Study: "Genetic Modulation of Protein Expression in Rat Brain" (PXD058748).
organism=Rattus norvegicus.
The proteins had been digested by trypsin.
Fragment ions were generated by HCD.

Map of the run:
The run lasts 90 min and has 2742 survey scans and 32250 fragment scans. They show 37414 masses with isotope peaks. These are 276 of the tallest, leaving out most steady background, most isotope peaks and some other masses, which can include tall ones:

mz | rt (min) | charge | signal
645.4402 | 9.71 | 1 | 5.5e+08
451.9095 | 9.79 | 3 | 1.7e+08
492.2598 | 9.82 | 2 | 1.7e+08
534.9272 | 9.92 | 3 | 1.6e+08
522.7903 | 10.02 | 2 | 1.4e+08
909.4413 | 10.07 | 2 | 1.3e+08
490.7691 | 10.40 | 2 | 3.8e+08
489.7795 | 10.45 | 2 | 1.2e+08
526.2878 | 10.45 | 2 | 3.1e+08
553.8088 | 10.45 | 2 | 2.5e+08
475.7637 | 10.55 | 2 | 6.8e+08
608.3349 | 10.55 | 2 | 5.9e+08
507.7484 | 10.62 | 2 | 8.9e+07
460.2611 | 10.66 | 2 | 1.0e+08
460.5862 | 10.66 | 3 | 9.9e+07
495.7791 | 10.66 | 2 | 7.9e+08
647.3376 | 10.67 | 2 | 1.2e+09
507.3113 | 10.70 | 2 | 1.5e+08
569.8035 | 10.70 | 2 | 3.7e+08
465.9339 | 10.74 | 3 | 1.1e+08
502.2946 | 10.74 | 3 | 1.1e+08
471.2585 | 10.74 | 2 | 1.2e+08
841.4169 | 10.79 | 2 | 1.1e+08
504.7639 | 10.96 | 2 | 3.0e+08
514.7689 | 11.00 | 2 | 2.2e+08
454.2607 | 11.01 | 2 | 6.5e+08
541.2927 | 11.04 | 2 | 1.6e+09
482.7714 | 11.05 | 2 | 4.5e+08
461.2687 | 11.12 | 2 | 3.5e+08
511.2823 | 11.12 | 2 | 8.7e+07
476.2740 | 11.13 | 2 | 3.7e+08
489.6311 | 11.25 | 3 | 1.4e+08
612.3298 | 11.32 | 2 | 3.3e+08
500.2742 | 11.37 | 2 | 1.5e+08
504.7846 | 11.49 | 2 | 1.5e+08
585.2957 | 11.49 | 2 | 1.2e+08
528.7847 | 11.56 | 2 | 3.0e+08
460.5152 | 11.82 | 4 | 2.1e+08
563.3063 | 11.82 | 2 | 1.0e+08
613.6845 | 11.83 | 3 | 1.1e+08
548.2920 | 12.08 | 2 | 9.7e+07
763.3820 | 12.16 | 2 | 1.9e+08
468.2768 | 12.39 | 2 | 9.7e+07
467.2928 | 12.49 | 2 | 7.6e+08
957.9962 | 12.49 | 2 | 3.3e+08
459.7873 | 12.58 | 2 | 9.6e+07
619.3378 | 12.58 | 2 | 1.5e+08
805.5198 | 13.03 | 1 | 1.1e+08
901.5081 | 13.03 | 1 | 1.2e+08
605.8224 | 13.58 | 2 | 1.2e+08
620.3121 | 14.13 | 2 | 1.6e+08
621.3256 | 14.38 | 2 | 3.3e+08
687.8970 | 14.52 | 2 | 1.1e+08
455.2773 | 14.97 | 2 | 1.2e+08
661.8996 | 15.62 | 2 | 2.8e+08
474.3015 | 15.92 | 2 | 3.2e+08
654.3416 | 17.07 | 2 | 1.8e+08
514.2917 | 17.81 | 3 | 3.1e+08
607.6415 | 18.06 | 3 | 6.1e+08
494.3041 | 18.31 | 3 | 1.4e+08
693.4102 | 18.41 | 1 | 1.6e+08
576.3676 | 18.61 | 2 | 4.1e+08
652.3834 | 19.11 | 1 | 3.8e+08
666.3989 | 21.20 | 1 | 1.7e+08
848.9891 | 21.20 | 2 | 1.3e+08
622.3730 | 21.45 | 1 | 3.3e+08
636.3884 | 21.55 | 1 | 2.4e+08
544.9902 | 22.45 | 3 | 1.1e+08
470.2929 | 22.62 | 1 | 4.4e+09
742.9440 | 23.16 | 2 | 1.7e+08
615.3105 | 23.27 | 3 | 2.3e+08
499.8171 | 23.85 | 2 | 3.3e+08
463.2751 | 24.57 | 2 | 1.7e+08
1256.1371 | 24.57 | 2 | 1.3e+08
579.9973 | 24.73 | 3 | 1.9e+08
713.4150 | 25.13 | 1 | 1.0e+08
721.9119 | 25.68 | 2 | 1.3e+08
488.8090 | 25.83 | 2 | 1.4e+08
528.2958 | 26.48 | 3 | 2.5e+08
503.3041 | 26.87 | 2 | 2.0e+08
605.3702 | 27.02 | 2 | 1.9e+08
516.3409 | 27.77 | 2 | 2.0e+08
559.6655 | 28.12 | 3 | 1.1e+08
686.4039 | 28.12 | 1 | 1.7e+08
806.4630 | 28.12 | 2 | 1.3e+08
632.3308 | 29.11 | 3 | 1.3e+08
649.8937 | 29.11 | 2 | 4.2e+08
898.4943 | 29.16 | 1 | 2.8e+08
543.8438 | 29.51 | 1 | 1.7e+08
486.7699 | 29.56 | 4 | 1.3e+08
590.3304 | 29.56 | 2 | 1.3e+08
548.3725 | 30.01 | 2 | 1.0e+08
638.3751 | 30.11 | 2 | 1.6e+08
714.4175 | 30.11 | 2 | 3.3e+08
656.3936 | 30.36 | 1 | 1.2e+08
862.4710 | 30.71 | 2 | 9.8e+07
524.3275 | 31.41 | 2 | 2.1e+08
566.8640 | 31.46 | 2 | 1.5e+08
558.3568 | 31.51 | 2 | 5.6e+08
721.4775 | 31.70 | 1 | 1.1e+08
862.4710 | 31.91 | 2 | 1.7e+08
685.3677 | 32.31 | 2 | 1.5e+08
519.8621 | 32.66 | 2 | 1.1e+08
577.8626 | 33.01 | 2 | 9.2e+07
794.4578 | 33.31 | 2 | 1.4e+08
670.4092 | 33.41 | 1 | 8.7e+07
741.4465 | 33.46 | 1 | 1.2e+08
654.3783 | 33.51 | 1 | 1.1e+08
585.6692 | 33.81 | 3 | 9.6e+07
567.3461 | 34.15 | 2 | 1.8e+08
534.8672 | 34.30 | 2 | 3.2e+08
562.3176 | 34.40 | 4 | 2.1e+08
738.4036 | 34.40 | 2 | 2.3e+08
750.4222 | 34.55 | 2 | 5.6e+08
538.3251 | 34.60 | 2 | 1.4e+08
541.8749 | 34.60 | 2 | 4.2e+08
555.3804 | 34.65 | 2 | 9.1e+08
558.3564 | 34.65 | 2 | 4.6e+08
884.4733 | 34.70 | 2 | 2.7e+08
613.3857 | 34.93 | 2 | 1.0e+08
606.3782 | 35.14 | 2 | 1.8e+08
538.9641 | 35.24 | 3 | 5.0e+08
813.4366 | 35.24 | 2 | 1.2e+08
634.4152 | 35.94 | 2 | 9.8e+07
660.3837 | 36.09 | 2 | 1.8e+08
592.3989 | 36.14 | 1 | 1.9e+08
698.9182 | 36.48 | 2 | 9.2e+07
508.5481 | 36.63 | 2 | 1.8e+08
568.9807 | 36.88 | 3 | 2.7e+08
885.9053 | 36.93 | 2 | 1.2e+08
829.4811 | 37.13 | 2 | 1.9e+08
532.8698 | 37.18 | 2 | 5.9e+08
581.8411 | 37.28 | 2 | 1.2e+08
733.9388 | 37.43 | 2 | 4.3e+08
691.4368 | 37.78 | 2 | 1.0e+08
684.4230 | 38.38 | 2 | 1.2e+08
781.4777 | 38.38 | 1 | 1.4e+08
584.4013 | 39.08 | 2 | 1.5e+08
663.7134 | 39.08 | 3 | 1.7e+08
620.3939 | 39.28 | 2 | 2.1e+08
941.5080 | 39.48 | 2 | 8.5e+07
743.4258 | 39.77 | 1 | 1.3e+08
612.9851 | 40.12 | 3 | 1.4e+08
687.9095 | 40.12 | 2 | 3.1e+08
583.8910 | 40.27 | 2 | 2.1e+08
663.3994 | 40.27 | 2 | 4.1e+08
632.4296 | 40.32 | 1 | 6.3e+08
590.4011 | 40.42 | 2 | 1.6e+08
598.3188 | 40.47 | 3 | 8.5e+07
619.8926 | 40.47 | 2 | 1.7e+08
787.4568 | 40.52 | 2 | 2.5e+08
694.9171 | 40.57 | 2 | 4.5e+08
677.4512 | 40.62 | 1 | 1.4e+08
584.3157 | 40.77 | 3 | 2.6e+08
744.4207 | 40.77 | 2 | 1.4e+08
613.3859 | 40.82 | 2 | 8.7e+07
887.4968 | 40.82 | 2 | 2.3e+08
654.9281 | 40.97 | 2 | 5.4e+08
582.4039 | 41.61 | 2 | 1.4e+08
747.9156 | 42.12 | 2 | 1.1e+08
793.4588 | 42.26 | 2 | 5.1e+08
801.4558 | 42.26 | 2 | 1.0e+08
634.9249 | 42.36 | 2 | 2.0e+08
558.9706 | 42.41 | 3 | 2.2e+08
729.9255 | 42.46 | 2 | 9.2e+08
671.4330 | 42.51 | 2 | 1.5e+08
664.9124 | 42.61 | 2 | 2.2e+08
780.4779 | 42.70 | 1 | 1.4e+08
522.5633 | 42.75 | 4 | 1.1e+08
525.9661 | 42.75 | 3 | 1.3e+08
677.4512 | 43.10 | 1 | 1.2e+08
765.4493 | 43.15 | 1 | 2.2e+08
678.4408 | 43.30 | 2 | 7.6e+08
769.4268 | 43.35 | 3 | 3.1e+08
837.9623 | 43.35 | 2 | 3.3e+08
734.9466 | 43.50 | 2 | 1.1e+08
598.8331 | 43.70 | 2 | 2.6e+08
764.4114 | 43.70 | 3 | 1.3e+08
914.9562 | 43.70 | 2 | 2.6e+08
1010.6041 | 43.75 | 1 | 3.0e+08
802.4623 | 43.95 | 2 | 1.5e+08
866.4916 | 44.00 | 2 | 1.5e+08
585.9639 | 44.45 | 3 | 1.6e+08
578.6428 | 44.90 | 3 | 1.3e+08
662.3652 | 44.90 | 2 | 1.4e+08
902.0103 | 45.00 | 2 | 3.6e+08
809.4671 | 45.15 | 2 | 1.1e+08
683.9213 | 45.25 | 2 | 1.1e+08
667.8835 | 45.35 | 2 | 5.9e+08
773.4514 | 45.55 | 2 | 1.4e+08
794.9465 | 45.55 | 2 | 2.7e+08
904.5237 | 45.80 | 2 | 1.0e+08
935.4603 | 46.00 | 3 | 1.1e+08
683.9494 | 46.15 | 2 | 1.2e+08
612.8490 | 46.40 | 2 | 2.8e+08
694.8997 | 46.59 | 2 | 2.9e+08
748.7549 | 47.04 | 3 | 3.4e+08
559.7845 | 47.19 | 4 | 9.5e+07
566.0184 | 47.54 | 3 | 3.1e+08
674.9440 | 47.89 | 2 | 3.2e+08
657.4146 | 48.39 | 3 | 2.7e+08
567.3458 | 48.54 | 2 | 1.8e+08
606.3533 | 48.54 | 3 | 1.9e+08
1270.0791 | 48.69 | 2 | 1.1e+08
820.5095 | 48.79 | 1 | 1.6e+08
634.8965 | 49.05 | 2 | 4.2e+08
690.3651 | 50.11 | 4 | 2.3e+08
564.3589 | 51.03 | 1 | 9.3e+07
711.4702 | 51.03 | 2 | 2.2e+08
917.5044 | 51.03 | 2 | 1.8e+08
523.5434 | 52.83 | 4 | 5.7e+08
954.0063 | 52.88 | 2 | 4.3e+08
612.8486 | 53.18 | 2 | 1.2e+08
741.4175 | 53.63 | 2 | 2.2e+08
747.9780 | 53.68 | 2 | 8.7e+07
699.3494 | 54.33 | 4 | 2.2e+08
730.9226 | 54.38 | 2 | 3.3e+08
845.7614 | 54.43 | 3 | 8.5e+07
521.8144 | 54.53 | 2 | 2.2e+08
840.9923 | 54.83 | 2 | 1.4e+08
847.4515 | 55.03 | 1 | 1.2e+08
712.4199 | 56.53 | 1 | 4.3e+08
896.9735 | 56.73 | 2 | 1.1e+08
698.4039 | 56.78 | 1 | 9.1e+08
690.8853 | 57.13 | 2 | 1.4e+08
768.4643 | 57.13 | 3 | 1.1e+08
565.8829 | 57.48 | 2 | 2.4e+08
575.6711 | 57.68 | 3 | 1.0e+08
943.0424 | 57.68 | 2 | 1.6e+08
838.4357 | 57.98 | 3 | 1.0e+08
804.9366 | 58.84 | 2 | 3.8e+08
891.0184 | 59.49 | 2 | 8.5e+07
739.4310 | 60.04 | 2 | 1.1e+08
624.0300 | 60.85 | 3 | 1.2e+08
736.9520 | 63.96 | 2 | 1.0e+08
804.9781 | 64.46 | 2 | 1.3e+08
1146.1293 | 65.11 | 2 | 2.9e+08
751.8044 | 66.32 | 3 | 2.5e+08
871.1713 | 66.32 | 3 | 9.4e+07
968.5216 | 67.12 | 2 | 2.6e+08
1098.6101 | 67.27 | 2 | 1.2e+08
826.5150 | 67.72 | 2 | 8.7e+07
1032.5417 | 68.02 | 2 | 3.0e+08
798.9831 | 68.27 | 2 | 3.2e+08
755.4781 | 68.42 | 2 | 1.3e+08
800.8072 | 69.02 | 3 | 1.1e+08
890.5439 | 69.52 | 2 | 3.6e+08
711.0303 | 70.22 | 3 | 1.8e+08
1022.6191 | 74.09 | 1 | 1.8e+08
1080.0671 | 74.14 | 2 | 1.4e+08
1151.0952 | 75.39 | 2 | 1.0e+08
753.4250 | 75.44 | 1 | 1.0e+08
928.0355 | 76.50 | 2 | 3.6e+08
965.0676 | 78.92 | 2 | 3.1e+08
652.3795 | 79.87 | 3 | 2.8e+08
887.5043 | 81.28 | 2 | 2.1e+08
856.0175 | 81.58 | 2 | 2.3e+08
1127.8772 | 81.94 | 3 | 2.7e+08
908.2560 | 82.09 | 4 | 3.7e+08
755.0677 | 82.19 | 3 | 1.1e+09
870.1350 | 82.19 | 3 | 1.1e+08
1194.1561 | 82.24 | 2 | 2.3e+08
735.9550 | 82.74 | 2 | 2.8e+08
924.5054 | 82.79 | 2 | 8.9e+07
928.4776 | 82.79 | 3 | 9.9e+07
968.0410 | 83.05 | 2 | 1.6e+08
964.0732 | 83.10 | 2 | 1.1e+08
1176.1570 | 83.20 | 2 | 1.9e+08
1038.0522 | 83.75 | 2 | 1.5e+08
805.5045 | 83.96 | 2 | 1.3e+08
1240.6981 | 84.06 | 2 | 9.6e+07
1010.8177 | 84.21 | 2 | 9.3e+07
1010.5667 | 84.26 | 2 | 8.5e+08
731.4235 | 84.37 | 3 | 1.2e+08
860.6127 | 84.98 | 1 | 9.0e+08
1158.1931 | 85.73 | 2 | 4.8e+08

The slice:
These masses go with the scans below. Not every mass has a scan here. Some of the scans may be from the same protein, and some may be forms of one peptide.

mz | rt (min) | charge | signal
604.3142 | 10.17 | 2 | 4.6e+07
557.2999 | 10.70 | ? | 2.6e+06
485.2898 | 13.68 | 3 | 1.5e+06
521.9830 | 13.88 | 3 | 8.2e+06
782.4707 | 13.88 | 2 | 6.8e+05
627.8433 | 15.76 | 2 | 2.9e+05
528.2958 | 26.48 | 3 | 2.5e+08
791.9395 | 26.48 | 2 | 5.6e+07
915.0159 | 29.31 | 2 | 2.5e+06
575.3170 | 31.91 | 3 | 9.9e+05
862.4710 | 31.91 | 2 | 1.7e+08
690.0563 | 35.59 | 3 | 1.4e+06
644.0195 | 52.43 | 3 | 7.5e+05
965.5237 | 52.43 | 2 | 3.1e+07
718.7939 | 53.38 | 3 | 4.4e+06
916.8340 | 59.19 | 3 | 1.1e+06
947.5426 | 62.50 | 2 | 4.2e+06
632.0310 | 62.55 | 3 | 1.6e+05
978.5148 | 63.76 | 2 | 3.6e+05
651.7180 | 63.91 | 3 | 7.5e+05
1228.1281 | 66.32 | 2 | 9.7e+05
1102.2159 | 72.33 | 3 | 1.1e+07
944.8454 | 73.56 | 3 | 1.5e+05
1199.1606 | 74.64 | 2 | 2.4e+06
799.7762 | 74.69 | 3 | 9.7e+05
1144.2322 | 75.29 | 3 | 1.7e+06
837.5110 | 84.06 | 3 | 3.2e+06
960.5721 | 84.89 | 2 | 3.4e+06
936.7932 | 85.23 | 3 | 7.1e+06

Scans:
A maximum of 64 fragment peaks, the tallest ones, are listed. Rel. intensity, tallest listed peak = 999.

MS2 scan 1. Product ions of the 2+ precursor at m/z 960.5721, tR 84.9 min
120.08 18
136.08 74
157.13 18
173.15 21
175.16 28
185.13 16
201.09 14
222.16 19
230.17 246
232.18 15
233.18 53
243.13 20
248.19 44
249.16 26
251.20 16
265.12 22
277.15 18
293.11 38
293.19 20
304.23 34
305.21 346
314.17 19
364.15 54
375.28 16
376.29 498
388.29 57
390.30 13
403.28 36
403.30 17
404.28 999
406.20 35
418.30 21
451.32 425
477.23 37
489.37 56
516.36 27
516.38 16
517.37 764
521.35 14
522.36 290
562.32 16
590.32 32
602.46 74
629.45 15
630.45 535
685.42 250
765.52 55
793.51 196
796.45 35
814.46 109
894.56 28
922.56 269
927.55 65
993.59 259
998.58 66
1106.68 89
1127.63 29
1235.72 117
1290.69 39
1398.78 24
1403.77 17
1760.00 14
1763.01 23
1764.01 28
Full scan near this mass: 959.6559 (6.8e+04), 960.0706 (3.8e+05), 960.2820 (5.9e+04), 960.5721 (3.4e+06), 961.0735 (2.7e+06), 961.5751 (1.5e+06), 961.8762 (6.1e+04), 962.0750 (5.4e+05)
What it could be:
1) (+304.21)-VLLYEALEYAK(+304.21), probability 0.99
Ions assigned:
y1	451.32
y2	522.36
y3	685.42
y4	814.46
y5	927.55
y6	998.58
y7	1127.63
y8	1290.69
y9	1403.77
b1	404.28
b2	517.37
b3	630.45
b4	793.51
b5	922.56
b6	993.59
b7	1106.68
b8	1235.72
b9	1398.78
y4-H2O	796.45
a1	376.29
a2	489.37
a3	602.46
a4	765.52
a5	894.56
AL-CO internal	157.13
AL internal	185.13
EA internal	201.09
LE internal	243.13
LY-CO internal	249.16
YE-CO internal	265.12
LY internal	277.15
YE internal	293.11
EAL internal	314.17
YEA internal	364.15
LYE internal	406.20
LYEA internal	477.23
imm Y	136.08
tag ion	305.21

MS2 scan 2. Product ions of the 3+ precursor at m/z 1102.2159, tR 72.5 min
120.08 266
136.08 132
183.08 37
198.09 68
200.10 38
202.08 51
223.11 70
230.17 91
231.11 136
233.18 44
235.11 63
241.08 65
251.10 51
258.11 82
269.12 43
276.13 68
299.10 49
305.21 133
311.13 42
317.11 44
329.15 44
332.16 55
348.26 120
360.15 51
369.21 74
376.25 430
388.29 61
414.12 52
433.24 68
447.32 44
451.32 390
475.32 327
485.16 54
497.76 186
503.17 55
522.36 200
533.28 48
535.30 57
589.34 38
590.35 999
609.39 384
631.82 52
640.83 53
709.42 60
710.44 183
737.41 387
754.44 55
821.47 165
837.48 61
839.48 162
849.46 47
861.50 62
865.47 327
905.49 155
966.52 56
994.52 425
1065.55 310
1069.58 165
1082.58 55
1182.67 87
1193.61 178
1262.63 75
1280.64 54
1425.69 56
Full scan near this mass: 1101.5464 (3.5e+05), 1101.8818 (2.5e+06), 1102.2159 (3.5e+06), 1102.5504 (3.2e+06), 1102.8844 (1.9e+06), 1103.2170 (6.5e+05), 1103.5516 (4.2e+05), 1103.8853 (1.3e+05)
What it could be:
1) (+304.21)-AVDFQEAQSYADDNSLLFM(+15.99)ETSAK(+304.21), probability 0.99
Ions assigned:
y1	451.32
y2	522.36
y3	609.39
y4	710.44
y5	839.48
b1	376.25
b2	475.32
b3	590.35
b4	737.41
b5	865.47
b6	994.52
b7	1065.55
b8	1193.61
b9	1280.64
y5-H2O	821.47
y7-CH4SO	1069.58
y8-CH4SO	1182.67
b9-H2O	1262.63
b10-H2O	1425.69
a1	348.26
a2	447.32
a4	709.42
a5	837.48
a6	966.52
AQ internal	200.10
NS internal	202.08
SY-CO internal	223.11
YA internal	235.11
SY internal	251.10
QE internal	258.11
FQ internal	276.13
DNS-H2O internal	299.10
QEA-H2O internal	311.13
DNS internal	317.11
QEA internal	329.15
imm F	120.08
imm Y	136.08
tag ion	305.21

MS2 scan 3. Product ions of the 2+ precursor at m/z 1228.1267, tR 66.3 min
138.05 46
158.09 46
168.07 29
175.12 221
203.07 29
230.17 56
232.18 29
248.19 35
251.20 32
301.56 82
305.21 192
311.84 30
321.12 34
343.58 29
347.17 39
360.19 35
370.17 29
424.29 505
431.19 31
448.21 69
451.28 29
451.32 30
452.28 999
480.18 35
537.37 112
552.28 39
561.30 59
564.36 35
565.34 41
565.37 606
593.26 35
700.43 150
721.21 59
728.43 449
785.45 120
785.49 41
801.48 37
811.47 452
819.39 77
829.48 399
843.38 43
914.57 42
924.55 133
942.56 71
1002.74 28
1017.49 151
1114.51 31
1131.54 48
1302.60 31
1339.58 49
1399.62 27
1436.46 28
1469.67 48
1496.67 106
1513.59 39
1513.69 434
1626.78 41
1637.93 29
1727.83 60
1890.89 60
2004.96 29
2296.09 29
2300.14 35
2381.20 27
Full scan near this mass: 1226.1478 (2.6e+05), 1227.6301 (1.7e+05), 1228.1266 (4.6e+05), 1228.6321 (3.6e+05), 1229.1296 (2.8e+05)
What it could be:
1) (+304.21)-FLYTIPNGNNPTGNSLTGDR, probability 0.99
Ions assigned:
y1	175.12
y3	347.17
y4	448.21
y5	561.30
y8	819.39
y10	1017.49
y11	1131.54
y13	1302.60
y15	1513.69
y16	1626.78
y17	1727.83
y18	1890.89
b1	452.28
b2	565.37
b3	728.43
b4	829.48
b5	942.56
y1-NH3	158.09
y4-NH3	431.19
y11-NH3	1114.51
y14-NH3	1399.62
y15-NH3	1496.67
b4-H2O	811.47
b5-H2O	924.55
a1	424.29
a2	537.37
a3	700.43
a4	801.48
a5	914.57
NPTG internal	370.17
tag ion	305.21

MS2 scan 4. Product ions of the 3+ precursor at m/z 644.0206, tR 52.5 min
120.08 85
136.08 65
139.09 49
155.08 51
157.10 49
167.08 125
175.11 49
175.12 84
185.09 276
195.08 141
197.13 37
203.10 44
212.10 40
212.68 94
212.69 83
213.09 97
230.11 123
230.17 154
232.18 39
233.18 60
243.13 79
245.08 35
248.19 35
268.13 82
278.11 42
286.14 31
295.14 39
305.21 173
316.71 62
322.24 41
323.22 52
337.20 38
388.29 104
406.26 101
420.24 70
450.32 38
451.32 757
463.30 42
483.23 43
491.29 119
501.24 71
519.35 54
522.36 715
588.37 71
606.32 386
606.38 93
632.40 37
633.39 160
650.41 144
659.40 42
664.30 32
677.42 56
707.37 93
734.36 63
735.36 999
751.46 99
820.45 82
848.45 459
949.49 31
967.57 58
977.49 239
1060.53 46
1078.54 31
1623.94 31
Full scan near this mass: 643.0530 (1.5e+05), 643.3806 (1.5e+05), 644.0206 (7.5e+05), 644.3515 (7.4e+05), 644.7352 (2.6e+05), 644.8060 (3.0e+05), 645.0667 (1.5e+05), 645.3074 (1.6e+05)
What it could be:
1) (+304.21)-WDELETTTQAK(+304.21), probability 0.99
Ions assigned:
y1	451.32
y2	522.36
y3	650.41
y4	751.46
b1	491.29
b2	606.32
b3	735.36
b4	848.45
b5	977.49
b6	1078.54
y3-H2O	632.40
y3-NH3	633.39
b6-H2O	1060.53
a1	463.30
a3	707.37
a4	820.45
a5	949.49
TT-CO internal	175.11
TT-H2O internal	185.09
TT internal	203.10
TQ-H2O internal	212.10
TQ internal	230.11
EL internal	243.13
DE internal	245.08
tag ion	305.21

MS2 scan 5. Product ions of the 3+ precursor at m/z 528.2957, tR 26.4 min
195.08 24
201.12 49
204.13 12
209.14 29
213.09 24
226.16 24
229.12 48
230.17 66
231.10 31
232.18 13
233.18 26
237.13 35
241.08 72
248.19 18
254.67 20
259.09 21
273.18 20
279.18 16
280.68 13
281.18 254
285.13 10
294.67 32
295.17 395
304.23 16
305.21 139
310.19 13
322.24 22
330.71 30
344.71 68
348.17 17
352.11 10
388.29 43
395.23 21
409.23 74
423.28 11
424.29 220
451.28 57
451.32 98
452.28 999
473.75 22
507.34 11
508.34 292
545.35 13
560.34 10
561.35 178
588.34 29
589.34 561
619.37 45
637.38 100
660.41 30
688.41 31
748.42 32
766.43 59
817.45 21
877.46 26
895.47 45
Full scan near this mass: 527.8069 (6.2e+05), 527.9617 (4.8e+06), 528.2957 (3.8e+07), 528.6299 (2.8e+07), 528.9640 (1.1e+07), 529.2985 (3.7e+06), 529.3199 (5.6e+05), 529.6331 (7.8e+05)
What it could be:
1) (+304.21)-FHVEEEGK(+304.21), probability 0.99
Ions assigned:
y1	451.32
y1(2+)	226.16
y2	508.34
y2(2+)	254.67
y3	637.38
y4	766.43
y5	895.47
b1	452.28
b2	589.34
b2(2+)	295.17
b3	688.41
b3(2+)	344.71
b4	817.45
b4(2+)	409.23
b5(2+)	473.75
y3-H2O	619.37
y3-H2O(2+)	310.19
y4-H2O	748.42
y5-H2O	877.46
a1	424.29
a2	561.35
a3	660.41
VE-CO internal	201.12
HV-CO internal	209.14
VE internal	229.12
EE-CO internal	231.10
HV internal	237.13
EE-H2O internal	241.08
EE internal	259.09
tag ion	305.21

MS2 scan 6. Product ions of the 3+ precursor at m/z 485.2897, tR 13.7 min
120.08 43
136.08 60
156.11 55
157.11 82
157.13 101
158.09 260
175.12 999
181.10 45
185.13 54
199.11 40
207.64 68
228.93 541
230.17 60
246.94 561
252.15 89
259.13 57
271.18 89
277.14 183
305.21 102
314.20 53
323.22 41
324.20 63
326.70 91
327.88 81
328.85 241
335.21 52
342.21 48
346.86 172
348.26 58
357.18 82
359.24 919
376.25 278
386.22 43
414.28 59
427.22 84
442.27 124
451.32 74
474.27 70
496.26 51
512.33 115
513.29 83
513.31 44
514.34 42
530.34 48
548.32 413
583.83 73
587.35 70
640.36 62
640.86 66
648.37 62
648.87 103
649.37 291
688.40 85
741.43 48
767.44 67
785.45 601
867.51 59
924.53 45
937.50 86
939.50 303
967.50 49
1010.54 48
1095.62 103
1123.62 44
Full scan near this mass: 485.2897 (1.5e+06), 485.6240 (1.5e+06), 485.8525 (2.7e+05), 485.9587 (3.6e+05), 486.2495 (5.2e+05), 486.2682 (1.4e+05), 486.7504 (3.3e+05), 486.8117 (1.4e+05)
What it could be:
1) (+304.21)-AHRPTLDALR, probability 0.99
Ions assigned:
y1	175.12
y3	359.24
y4	474.27
y5	587.35
y6	688.40
y7	785.45
b1	376.25
b2	513.31
b3(2+)	335.21
b5	867.51
b7	1095.62
b7(2+)	548.32
b8(2+)	583.83
y1-H2O	157.11
y1-NH3	158.09
y2-NH3	271.18
y3-NH3	342.21
y7-H2O	767.44
y8-NH3	924.53
b3-NH3(2+)	326.70
a1	348.26
AL-CO internal	157.13
PT-H2O internal	181.10
AL internal	185.13
PT internal	199.11
PTLD internal	427.22
tag ion	305.21

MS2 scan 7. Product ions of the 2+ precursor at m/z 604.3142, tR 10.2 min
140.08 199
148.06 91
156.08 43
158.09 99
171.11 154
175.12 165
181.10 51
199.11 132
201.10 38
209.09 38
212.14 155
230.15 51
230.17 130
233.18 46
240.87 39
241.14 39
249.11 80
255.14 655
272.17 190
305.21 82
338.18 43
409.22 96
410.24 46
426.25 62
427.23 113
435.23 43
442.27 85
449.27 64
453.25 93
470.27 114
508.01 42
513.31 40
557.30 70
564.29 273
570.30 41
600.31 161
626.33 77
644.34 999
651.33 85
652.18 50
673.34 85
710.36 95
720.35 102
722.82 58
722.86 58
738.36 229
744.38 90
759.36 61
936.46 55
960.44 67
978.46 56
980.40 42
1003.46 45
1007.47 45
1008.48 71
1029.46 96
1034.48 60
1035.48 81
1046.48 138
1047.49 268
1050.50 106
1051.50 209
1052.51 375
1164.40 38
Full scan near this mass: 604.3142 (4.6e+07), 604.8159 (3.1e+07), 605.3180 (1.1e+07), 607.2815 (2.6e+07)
What it could be:
1) (+304.21)-GSDSSPTPR, probability 0.99
Ions assigned:
y1	175.12
y2	272.17
y4	470.27
y5	557.30
y6	644.34
y7	759.36
b2	449.27
b3	564.29
b4	651.33
b5	738.36
b7	936.46
y1-NH3	158.09
y2-NH3	255.14
y4-NH3	453.25
y6-H2O	626.33
b5-H2O	720.35
a5	710.36
PT-CO internal	171.11
PT-H2O internal	181.10
PT internal	199.11
tag ion	305.21

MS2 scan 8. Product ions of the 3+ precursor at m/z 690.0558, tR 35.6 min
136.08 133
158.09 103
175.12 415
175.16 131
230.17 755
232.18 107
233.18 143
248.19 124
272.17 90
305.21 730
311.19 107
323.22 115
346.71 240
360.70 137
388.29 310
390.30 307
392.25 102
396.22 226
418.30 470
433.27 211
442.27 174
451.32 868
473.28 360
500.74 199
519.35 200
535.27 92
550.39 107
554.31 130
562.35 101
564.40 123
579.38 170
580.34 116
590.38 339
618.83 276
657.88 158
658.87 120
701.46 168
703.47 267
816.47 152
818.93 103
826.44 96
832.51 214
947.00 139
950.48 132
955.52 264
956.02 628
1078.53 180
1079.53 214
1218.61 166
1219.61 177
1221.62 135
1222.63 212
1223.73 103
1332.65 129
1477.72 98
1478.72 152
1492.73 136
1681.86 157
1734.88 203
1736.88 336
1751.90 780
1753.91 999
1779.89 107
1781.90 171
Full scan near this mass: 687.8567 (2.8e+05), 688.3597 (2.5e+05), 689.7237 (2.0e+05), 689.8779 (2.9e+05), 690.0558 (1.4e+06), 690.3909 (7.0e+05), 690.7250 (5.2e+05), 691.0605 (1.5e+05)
What it could be:
1) (+304.21)-LTALEERENEQK(+304.21), probability 0.99
Ions assigned:
y1	451.32
y2	579.38
y6(2+)	554.31
y7(2+)	618.83
b1	418.30
b2	519.35
b3	590.38
b4	703.47
b5	832.51
y2-NH3	562.35
a1	390.30
tag ion	305.21

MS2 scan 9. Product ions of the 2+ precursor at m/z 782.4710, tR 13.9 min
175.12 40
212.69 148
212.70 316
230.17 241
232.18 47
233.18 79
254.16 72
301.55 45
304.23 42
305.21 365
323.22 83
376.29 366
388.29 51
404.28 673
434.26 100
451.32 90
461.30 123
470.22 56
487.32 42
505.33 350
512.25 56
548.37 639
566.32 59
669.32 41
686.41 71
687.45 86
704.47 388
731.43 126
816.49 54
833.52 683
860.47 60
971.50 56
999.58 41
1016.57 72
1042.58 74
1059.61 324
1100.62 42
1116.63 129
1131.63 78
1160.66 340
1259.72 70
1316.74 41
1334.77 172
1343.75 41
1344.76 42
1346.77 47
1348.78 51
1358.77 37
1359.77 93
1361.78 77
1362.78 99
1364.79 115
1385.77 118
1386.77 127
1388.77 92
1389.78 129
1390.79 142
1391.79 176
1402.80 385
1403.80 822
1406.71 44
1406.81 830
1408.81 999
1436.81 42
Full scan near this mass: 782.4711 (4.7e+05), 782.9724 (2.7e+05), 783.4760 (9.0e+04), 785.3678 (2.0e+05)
What it could be:
1) (+304.21)-VTPEERPK(+304.21), probability 0.99
Ions assigned:
y1	451.32
y2	548.37
y3	704.47
y4	833.52
y6	1059.61
y7	1160.66
b1	404.28
b2	505.33
b4	731.43
b5	860.47
b6	1016.57
y3-NH3	687.45
y4-NH3	816.49
y6-NH3	1042.58
b2-H2O	487.32
a1	376.29
PEER internal	512.25
tag ion	305.21

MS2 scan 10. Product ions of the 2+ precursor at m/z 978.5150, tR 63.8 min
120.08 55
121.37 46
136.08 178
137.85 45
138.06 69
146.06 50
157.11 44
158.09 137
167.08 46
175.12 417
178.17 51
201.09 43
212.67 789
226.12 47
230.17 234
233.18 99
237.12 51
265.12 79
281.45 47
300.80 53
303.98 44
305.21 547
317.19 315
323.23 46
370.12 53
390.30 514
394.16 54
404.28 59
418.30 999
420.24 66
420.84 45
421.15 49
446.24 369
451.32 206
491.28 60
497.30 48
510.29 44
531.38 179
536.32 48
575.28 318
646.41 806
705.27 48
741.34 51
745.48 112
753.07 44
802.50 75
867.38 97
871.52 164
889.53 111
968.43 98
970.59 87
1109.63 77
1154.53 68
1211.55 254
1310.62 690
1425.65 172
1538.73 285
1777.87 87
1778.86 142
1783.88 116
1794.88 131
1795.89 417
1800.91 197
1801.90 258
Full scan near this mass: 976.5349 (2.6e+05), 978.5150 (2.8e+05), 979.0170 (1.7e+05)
What it could be:
1) (+304.21)-LLDVGSVTYEEEAAR, probability 0.99
Ions assigned:
y1	175.12
y3	317.19
y4	446.24
y5	575.28
y7	867.38
y8	968.43
y10	1154.53
y11	1211.55
y12	1310.62
y13	1425.65
y14	1538.73
b1	418.30
b2	531.38
b3	646.41
b4	745.48
b5	802.50
b6	889.53
y1-H2O	157.11
y1-NH3	158.09
b6-H2O	871.52
b7-H2O	970.59
a1	390.30
EA internal	201.09
TY-CO internal	237.12
TY internal	265.12
TYE internal	394.16
imm Y	136.08
tag ion	305.21

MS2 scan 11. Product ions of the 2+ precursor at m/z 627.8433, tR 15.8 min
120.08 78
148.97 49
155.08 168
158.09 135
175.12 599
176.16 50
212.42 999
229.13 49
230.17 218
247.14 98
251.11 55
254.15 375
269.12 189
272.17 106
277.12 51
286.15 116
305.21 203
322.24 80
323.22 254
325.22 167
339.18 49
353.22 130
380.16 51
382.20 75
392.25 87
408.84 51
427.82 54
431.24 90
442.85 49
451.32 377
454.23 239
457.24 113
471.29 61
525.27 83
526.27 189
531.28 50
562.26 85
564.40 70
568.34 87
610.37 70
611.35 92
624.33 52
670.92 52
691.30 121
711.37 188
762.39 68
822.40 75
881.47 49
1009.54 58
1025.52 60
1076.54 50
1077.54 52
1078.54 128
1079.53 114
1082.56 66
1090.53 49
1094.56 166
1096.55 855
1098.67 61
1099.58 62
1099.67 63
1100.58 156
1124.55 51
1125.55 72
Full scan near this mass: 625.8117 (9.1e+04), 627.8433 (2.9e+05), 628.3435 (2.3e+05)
What it could be:
1) (+304.21)-STMSIGQAR, probability 0.99
Ions assigned:
y1	175.12
y4	431.24
y7	762.39
b1	392.25
b3	624.33
b4	711.37
b6	881.47
b7	1009.54
y1-NH3	158.09
y2-NH3	229.13
tag ion	305.21

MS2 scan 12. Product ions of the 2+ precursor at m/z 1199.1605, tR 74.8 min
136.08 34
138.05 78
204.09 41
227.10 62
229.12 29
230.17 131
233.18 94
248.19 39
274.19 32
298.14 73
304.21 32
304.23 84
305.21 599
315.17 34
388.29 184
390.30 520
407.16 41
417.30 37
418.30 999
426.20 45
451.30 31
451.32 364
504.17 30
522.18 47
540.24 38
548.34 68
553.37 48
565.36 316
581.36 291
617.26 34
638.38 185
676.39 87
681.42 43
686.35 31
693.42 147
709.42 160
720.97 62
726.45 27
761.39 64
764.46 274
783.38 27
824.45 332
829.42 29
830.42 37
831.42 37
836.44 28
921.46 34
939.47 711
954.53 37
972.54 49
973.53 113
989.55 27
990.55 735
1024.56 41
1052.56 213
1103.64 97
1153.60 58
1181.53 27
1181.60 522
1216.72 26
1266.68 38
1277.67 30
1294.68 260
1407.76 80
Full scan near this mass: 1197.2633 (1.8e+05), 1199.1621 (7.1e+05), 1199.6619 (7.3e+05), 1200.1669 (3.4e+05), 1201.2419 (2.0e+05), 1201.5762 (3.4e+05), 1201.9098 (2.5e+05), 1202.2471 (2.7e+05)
What it could be:
1) (+304.21)-IYGADDIELLPEAQNK(+304.21), probability 0.99
Ions assigned:
y1	451.32
y2	565.36
y3	693.42
y4	764.46
y6	990.55
y7	1103.64
y8	1216.72
b1	418.30
b2	581.36
b3	638.38
b4	709.42
b5	824.45
b6	939.47
b7	1052.56
b8	1181.60
b9	1294.68
b10	1407.76
y2-NH3	548.34
y3-NH3	676.39
y6-H2O	972.54
y6-NH3	973.53
y12-NH3(2+)	836.44
b6-H2O	921.46
a1	390.30
a2	553.37
a4	681.42
a7	1024.56
a8	1153.60
a9	1266.68
PE internal	227.10
DI internal	229.12
PEA internal	298.14
YGAD internal	407.16
PEAQ internal	426.20
PEAQN internal	540.24
imm Y	136.08
tag ion	305.21

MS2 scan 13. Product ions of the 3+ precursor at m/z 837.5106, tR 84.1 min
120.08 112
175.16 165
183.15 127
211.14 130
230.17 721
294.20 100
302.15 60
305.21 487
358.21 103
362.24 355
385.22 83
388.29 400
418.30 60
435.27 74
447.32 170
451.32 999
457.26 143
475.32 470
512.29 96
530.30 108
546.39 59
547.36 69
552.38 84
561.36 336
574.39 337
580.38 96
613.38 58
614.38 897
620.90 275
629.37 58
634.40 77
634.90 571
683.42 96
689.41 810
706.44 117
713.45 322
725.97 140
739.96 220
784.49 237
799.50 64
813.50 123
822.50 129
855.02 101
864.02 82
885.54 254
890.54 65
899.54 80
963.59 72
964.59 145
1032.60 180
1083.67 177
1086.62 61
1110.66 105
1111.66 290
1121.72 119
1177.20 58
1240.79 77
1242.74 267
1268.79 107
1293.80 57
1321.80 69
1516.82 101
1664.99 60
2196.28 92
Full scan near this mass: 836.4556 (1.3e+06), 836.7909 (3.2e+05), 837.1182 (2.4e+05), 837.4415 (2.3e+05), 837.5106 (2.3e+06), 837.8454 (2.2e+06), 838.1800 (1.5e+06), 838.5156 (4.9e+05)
What it could be:
1) (+304.21)-GLVDK(+304.21)FPLFTAVYK(+304.21), probability 0.99
Ions assigned:
y1	451.32
y2	614.38
y3	713.45
y4	784.49
y5	885.54
y6	1032.60
y8	1242.74
b1	362.24
b2	475.32
b3	574.39
b4	689.41
b5	1121.72
b5(2+)	561.36
b6	1268.79
b6(2+)	634.90
b7(2+)	683.42
b8(2+)	739.96
b9(2+)	813.50
b10(2+)	864.02
b11(2+)	899.54
b10-H2O(2+)	855.02
b11-H2O(2+)	890.54
a2	447.32
a3	546.39
a6	1240.79
PL-CO internal	183.15
PL internal	211.14
FPL internal	358.21
PLFTA internal	530.30
K(+304.21)F-CO internal	552.38
K(+304.21)F internal	580.38
PLFTAV internal	629.37
imm F	120.08
tag ion	305.21

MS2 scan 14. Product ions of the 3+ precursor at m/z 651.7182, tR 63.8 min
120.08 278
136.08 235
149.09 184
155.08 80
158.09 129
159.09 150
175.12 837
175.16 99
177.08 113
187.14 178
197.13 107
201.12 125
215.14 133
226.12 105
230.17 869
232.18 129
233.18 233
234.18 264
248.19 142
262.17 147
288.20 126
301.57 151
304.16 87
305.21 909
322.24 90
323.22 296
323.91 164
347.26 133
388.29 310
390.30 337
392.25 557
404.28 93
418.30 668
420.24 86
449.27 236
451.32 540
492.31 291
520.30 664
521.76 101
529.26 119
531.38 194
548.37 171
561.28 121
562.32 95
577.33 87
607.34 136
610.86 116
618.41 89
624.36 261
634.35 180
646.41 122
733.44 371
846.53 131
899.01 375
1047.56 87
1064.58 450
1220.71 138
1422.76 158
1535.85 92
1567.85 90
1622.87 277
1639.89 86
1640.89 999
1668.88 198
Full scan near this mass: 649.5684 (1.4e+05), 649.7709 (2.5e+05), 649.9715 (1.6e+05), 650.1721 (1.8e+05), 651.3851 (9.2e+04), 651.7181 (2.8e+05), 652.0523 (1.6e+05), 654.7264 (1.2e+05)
What it could be:
1) (+304.21)-LISDINK(+304.21)AWER, probability 0.99
Ions assigned:
y1	175.12
y2	304.16
y4	561.28
y7	1220.71
y7(2+)	610.86
y9	1422.76
y10	1535.85
b1	418.30
b2	531.38
b3	618.41
b4	733.44
b5	846.53
y1-NH3	158.09
a1	390.30
imm W	159.09
tag ion	305.21

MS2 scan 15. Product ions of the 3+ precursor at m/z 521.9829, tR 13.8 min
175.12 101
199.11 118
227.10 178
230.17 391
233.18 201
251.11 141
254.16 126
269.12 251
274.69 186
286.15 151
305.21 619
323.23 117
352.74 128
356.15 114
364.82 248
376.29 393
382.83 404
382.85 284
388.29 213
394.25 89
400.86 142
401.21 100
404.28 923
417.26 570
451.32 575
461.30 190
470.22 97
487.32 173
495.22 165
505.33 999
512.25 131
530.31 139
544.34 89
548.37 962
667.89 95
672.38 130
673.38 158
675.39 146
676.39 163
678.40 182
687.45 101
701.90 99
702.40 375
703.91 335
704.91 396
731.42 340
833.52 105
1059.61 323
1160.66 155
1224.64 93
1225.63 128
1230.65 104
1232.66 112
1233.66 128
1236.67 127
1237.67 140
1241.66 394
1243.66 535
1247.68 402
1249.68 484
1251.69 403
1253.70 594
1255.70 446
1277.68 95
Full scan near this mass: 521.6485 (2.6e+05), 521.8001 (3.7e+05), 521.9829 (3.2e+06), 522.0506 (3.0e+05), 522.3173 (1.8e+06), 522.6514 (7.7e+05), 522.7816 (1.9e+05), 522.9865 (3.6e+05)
Same neutral mass as scan 9, at another charge and at about the same time. Shared peaks include that scan's b1, b2, b4, y1, y2, y4, y6 and y7.
What it could be:
1) (+304.21)-VTPEERPK(+304.21), probability 0.99
Ions assigned:
y1	451.32
y2	548.37
y2(2+)	274.69
y3(2+)	352.74
y4	833.52
y4(2+)	417.26
y6	1059.61
y6(2+)	530.31
y7	1160.66
b1	404.28
b2	505.33
b4	731.42
y3-NH3	687.45
b2-H2O	487.32
a1	376.29
PEE internal	356.15
PEER internal	512.25
tag ion	305.21

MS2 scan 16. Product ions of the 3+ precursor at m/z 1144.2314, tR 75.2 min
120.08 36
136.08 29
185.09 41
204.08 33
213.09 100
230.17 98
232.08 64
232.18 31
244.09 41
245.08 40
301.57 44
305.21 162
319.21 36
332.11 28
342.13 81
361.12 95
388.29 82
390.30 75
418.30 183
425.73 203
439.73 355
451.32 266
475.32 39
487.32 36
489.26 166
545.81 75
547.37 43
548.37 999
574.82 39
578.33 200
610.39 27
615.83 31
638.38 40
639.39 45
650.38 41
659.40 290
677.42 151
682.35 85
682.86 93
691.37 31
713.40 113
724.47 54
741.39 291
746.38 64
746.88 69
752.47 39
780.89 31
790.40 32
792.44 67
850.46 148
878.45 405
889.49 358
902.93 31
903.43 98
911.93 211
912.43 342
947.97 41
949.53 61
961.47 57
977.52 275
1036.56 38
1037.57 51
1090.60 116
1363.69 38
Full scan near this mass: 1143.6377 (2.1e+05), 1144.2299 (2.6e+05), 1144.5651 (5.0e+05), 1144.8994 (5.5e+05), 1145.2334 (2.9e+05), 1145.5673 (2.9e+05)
What it could be:
1) (+304.21)-LC(+57.02)YHVLGTDQSEDVLC(+57.02)AEFPDEPK(+304.21), probability 0.99
Ions assigned:
y1	451.32
y2	548.37
y3	677.42
y4	792.44
y5	889.49
y6	1036.56
b1	418.30
b2	578.33
b3	741.39
b4	878.45
b4(2+)	439.73
b5	977.52
b5(2+)	489.26
b6	1090.60
b6(2+)	545.81
b9	1363.69
b9(2+)	682.35
b10(2+)	746.38
b13(2+)	911.93
b14(2+)	961.47
y3-H2O	659.40
b8-H2O(2+)	615.83
b11-H2O(2+)	780.89
b13-H2O(2+)	902.93
b13-NH3(2+)	903.43
a1	390.30
a3	713.40
a4	850.46
a5	949.53
PD-CO internal	185.09
C(+57.02)A-CO internal	204.08
PD internal	213.09
C(+57.02)A internal	232.08
DQ internal	244.09
ED internal	245.08
SED internal	332.11
PDE internal	342.13
C(+57.02)AE internal	361.12
imm F	120.08
imm Y	136.08
tag ion	305.21
b9(2+) 13C	682.86
b10(2+) 13C	746.88
b13(2+) 13C	912.43

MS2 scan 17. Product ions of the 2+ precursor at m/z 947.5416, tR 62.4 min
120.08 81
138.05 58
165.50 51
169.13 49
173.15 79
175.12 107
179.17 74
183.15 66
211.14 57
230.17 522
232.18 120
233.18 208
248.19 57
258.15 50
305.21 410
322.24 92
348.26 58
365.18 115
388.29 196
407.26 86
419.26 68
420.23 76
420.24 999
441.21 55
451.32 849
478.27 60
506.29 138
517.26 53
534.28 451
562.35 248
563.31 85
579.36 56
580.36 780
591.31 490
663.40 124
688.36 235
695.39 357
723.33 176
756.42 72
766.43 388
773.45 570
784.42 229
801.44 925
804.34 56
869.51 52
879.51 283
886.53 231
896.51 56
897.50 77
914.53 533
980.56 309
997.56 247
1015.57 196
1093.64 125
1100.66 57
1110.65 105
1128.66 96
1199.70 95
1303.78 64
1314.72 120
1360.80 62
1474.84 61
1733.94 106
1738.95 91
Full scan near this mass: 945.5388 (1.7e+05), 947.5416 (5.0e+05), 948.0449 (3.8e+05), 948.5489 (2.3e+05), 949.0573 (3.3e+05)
What it could be:
1) (+304.21)-DNGPLITLADEK(+304.21), probability 0.99
Ions assigned:
y1	451.32
y2	580.36
y3	695.39
y4	766.43
y5	879.51
y6	980.56
y7	1093.64
y9	1303.78
y10	1360.80
y11	1474.84
b1	420.24
b2	534.28
b3	591.31
b4	688.36
b5	801.44
b6	914.53
b7	1015.57
b8	1128.66
b9	1199.70
b10	1314.72
y2-H2O	562.35
b2-NH3	517.26
b5-NH3	784.42
b6-H2O	896.51
b6-NH3	897.50
b7-H2O	997.56
b8-H2O	1110.65
a2	506.29
a3	563.31
a5	773.45
a6	886.53
a8	1100.66
PL-CO internal	183.15
PL internal	211.14
tag ion	305.21

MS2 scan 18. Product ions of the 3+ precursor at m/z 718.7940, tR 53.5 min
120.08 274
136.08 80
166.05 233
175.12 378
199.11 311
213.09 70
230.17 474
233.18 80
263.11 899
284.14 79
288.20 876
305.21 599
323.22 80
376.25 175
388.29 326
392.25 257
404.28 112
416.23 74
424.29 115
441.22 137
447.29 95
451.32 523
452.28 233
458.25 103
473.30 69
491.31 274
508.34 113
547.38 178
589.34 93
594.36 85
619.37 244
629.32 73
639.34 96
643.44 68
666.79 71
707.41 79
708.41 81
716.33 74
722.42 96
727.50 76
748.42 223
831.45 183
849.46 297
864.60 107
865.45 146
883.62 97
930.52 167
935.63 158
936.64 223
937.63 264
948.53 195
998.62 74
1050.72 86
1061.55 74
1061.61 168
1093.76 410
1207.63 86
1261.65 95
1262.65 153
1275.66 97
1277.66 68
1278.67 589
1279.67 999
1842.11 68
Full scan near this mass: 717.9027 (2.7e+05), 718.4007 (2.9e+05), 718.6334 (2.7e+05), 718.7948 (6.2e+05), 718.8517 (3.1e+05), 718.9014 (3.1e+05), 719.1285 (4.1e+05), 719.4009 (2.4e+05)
What it could be:
1) (+304.21)-SVQETVLPIK(+304.21)K(+304.21), probability 0.99
Ions assigned:
y1	451.32
y2	883.62
y4	1093.76
y4(2+)	547.38
b1	392.25
b2	491.31
b3	619.37
b4	748.42
b5	849.46
b6	948.53
b7	1061.61
b2-H2O	473.30
b5-H2O	831.45
b6-H2O	930.52
PIK(+304.21) internal	643.44
tag ion	305.21

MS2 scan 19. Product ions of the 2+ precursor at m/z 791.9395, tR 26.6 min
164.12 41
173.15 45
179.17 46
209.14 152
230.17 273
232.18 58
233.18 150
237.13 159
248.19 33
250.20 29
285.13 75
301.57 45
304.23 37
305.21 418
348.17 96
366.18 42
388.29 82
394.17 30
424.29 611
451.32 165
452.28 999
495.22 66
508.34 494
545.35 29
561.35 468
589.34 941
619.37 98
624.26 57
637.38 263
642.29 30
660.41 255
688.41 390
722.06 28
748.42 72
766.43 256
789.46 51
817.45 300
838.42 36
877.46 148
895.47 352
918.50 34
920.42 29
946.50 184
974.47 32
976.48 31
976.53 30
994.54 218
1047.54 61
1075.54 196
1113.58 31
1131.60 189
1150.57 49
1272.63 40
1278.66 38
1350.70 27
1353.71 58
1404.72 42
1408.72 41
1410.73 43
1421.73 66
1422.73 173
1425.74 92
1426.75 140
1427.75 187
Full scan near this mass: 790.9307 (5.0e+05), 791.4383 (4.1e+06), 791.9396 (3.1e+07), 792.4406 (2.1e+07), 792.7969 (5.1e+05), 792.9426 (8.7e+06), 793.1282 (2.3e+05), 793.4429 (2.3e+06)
Same neutral mass as scan 5, at another charge and at about the same time. Shared peaks include that scan's b2, b3, b4, y1, y2, y3, y4 and y5.
What it could be:
1) (+304.21)-FHVEEEGK(+304.21), probability 0.99
Ions assigned:
y1	451.32
y2	508.34
y3	637.38
y4	766.43
y5	895.47
y6	994.54
y7	1131.60
b1	452.28
b2	589.34
b3	688.41
b4	817.45
b5	946.50
b6	1075.54
y3-H2O	619.37
y4-H2O	748.42
y5-H2O	877.46
y6-H2O	976.53
y7-H2O	1113.58
a1	424.29
a2	561.35
a3	660.41
a4	789.46
a5	918.50
a6	1047.54
HV-CO internal	209.14
HV internal	237.13
HVE-H2O internal	348.17
HVE internal	366.18
HVEE internal	495.22
tag ion	305.21

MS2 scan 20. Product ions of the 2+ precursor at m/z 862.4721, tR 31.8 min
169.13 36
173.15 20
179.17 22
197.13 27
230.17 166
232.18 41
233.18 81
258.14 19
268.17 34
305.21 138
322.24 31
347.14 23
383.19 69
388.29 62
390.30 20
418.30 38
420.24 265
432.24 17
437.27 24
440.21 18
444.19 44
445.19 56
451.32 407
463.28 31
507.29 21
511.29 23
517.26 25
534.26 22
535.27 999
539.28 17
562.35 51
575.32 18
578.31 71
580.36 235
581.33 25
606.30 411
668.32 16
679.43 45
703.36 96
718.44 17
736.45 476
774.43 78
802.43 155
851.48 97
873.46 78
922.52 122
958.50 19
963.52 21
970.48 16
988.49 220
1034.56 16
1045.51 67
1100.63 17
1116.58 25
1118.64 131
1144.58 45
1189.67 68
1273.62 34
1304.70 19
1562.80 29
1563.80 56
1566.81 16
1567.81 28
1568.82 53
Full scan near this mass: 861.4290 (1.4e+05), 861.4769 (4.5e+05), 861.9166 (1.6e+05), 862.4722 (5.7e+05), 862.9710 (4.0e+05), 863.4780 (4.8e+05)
What it could be:
1) (+304.21)-DDAPVADGVEK(+304.21), probability 0.99
Ions assigned:
y1	451.32
y2	580.36
y3	679.43
y4	736.45
y5	851.48
y6	922.52
y8	1118.64
y9	1189.67
y10	1304.70
b1	420.24
b2	535.27
b3	606.30
b4	703.36
b5	802.43
b6	873.46
b7	988.49
b8	1045.51
b9	1144.58
b10	1273.62
y2-H2O	562.35
y4-H2O	718.44
y8-H2O	1100.63
b2-H2O	517.26
b7-H2O	970.48
a3	578.31
a5	774.43
a9	1116.58
PV-CO internal	169.13
PV internal	197.13
APV internal	268.17
DAPV internal	383.19
PVADG internal	440.21
PVADGV internal	539.28
tag ion	305.21

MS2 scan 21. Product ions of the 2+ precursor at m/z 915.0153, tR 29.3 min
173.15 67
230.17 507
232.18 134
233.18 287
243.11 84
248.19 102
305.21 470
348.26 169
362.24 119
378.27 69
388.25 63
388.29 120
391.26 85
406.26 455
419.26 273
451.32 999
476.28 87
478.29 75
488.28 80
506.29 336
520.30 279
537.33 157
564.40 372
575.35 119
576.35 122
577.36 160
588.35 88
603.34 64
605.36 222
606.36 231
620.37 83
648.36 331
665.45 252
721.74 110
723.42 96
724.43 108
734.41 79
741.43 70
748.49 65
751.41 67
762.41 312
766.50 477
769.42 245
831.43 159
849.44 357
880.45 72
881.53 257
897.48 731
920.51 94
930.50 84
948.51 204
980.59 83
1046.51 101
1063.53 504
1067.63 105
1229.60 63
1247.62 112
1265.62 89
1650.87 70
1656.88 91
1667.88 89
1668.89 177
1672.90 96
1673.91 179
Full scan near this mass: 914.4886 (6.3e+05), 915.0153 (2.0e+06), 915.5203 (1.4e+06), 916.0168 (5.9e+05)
What it could be:
1) (+304.21)-TNQNSVDTTLK(+304.21), probability 0.99
Ions assigned:
y1	451.32
y2	564.40
y3	665.45
y4	766.50
y5	881.53
y6	980.59
y7	1067.63
b1	406.26
b2	520.30
b3	648.36
b4	762.41
b5	849.44
b6	948.51
b7	1063.53
b9	1265.62
y4-H2O	748.49
b5-H2O	831.43
b6-H2O	930.50
b7-NH3	1046.51
b9-H2O	1247.62
a1	378.27
a3	620.37
a4	734.41
a6	920.51
NQ internal	243.11
tag ion	305.21

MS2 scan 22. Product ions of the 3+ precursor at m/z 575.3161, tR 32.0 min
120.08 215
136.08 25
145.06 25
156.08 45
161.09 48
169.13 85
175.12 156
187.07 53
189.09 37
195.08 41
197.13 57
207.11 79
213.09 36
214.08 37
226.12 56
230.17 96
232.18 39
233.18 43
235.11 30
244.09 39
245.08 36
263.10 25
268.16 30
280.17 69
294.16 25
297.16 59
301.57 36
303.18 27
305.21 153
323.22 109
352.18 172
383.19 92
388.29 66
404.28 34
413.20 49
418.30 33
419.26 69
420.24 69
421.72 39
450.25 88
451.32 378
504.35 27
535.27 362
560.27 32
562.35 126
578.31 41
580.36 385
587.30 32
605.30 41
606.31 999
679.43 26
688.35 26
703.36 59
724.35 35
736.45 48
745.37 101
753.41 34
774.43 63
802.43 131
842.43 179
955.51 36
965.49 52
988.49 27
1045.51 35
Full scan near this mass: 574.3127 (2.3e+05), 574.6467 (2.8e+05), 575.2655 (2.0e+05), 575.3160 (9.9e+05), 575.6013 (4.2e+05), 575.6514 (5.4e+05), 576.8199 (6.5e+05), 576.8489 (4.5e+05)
Same neutral mass as scan 20, in a different charge state and at about the same time. The peaks in common include that scan's b4, b5, b7, b8, y1, y2, y3 and y4.
What it could be:
1) (+304.21)-DDAPVADGVEK(+304.21), probability 0.99
Ions assigned:
y1	451.32
y2	580.36
y3	679.43
y4	736.45
b1	420.24
b2	535.27
b3	606.31
b4	703.36
b5	802.43
b7	988.49
b8	1045.51
y2-H2O	562.35
a3	578.31
a5	774.43
PV-CO internal	169.13
DA internal	187.07
PV internal	197.13
ADG internal	244.09
APV internal	268.16
DAPV internal	383.19
tag ion	305.21

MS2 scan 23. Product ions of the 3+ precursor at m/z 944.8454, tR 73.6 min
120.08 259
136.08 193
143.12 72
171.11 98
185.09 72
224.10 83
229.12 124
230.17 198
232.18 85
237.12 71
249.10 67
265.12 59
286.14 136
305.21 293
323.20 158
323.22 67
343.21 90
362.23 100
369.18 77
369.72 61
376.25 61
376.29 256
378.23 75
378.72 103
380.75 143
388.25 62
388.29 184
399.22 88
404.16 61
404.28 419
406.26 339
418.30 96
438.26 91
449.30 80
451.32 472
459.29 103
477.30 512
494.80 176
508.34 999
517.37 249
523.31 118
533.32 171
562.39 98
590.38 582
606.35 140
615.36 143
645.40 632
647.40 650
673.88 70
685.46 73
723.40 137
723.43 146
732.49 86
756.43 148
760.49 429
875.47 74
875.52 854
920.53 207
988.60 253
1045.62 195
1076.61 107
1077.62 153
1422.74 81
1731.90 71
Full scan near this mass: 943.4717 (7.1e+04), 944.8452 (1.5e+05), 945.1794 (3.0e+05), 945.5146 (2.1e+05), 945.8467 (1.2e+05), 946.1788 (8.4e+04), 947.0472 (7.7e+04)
What it could be:
1) (+304.21)-TAIGIDLGTTYSC(+57.02)VGVFQHGK(+304.21), probability 0.99
Ions assigned:
y1	451.32
y2	508.34
y3	645.40
y3(2+)	323.20
y5	920.53
y7	1076.61
y10	1422.74
b1	406.26
b2	477.30
b3	590.38
b4	647.40
b5	760.49
b6	875.52
b7	988.60
b8	1045.62
y4-NH3	756.43
y4-NH3(2+)	378.72
b2-H2O	459.29
a2	449.30
a3	562.39
a5	732.49
IG-CO internal	143.12
IG internal	171.11
ID internal	229.12
TY-CO internal	237.12
TY internal	265.12
GID internal	286.14
IGID internal	399.22
SC(+57.02)VG internal	404.16
imm F	120.08
imm Y	136.08
tag ion	305.21

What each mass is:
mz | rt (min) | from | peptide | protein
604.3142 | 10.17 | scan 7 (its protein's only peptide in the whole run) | (+304.21)-GSDSSPTPR | Snph (rests on one peptide)
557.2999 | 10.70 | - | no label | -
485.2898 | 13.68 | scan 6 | (+304.21)-AHRPTLDALR | Sptbn2
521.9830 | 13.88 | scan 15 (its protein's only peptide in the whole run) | (+304.21)-VTPEERPK(+304.21) | G6pdx (rests on one peptide)
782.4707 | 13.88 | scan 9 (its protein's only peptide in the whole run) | (+304.21)-VTPEERPK(+304.21) | G6pdx (rests on one peptide)
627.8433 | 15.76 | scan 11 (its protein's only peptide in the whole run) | (+304.21)-STMSIGQAR | Gng3 (rests on one peptide)
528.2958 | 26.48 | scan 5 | (+304.21)-FHVEEEGK(+304.21) | Pgk1
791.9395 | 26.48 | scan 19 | (+304.21)-FHVEEEGK(+304.21) | Pgk1
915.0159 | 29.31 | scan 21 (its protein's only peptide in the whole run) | (+304.21)-TNQNSVDTTLK(+304.21) | Zyg11b (rests on one peptide)
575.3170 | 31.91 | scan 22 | (+304.21)-DDAPVADGVEK(+304.21) | Gap43
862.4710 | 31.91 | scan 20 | (+304.21)-DDAPVADGVEK(+304.21) | Gap43
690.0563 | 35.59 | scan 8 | (+304.21)-LTALEERENEQK(+304.21) | Sptbn2
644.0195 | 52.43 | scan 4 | (+304.21)-WDELETTTQAK(+304.21) | Sptbn2
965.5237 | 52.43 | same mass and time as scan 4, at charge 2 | (+304.21)-WDELETTTQAK(+304.21) | Sptbn2
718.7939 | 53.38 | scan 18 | (+304.21)-SVQETVLPIK(+304.21)K(+304.21) | Mecp2
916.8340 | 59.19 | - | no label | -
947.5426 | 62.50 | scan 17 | (+304.21)-DNGPLITLADEK(+304.21) | Nbea
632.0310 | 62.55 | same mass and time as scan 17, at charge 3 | (+304.21)-DNGPLITLADEK(+304.21) | Nbea
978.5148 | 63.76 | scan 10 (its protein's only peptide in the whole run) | (+304.21)-LLDVGSVTYEEEAAR | Arhgef37 (rests on one peptide)
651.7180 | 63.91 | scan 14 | (+304.21)-LISDINK(+304.21)AWER | Sptbn2
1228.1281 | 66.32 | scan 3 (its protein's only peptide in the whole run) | (+304.21)-FLYTIPNGNNPTGNSLTGDR | Aadat (rests on one peptide)
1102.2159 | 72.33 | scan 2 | (+304.21)-AVDFQEAQSYADDNSLLFM(+15.99)ETSAK(+304.21) | Rab5a
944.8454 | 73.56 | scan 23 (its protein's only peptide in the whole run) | (+304.21)-TAIGIDLGTTYSC(+57.02)VGVFQHGK(+304.21) | Hspa1b (rests on one peptide)
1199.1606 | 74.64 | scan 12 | (+304.21)-IYGADDIELLPEAQNK(+304.21) | Mthfd1
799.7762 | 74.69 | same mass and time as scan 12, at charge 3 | (+304.21)-IYGADDIELLPEAQNK(+304.21) | Mthfd1
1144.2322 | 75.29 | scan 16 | (+304.21)-LC(+57.02)YHVLGTDQSEDVLC(+57.02)AEFPDEPK(+304.21) | Prep
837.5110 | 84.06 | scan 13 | (+304.21)-GLVDK(+304.21)FPLFTAVYK(+304.21) | Gpd1
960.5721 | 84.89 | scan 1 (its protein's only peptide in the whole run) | (+304.21)-VLLYEALEYAK(+304.21) | Rmdn1 (rests on one peptide)
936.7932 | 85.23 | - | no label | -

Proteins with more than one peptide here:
- Scans 4, 6, 8 and 14: 4 peptides of Spectrin beta chain, non-erythrocytic 2 (Sptbn2, Q9QWN8). These scans cover residues 391-401, 798-807, 1365-1375 and 2075-2086 of its 2388 residues.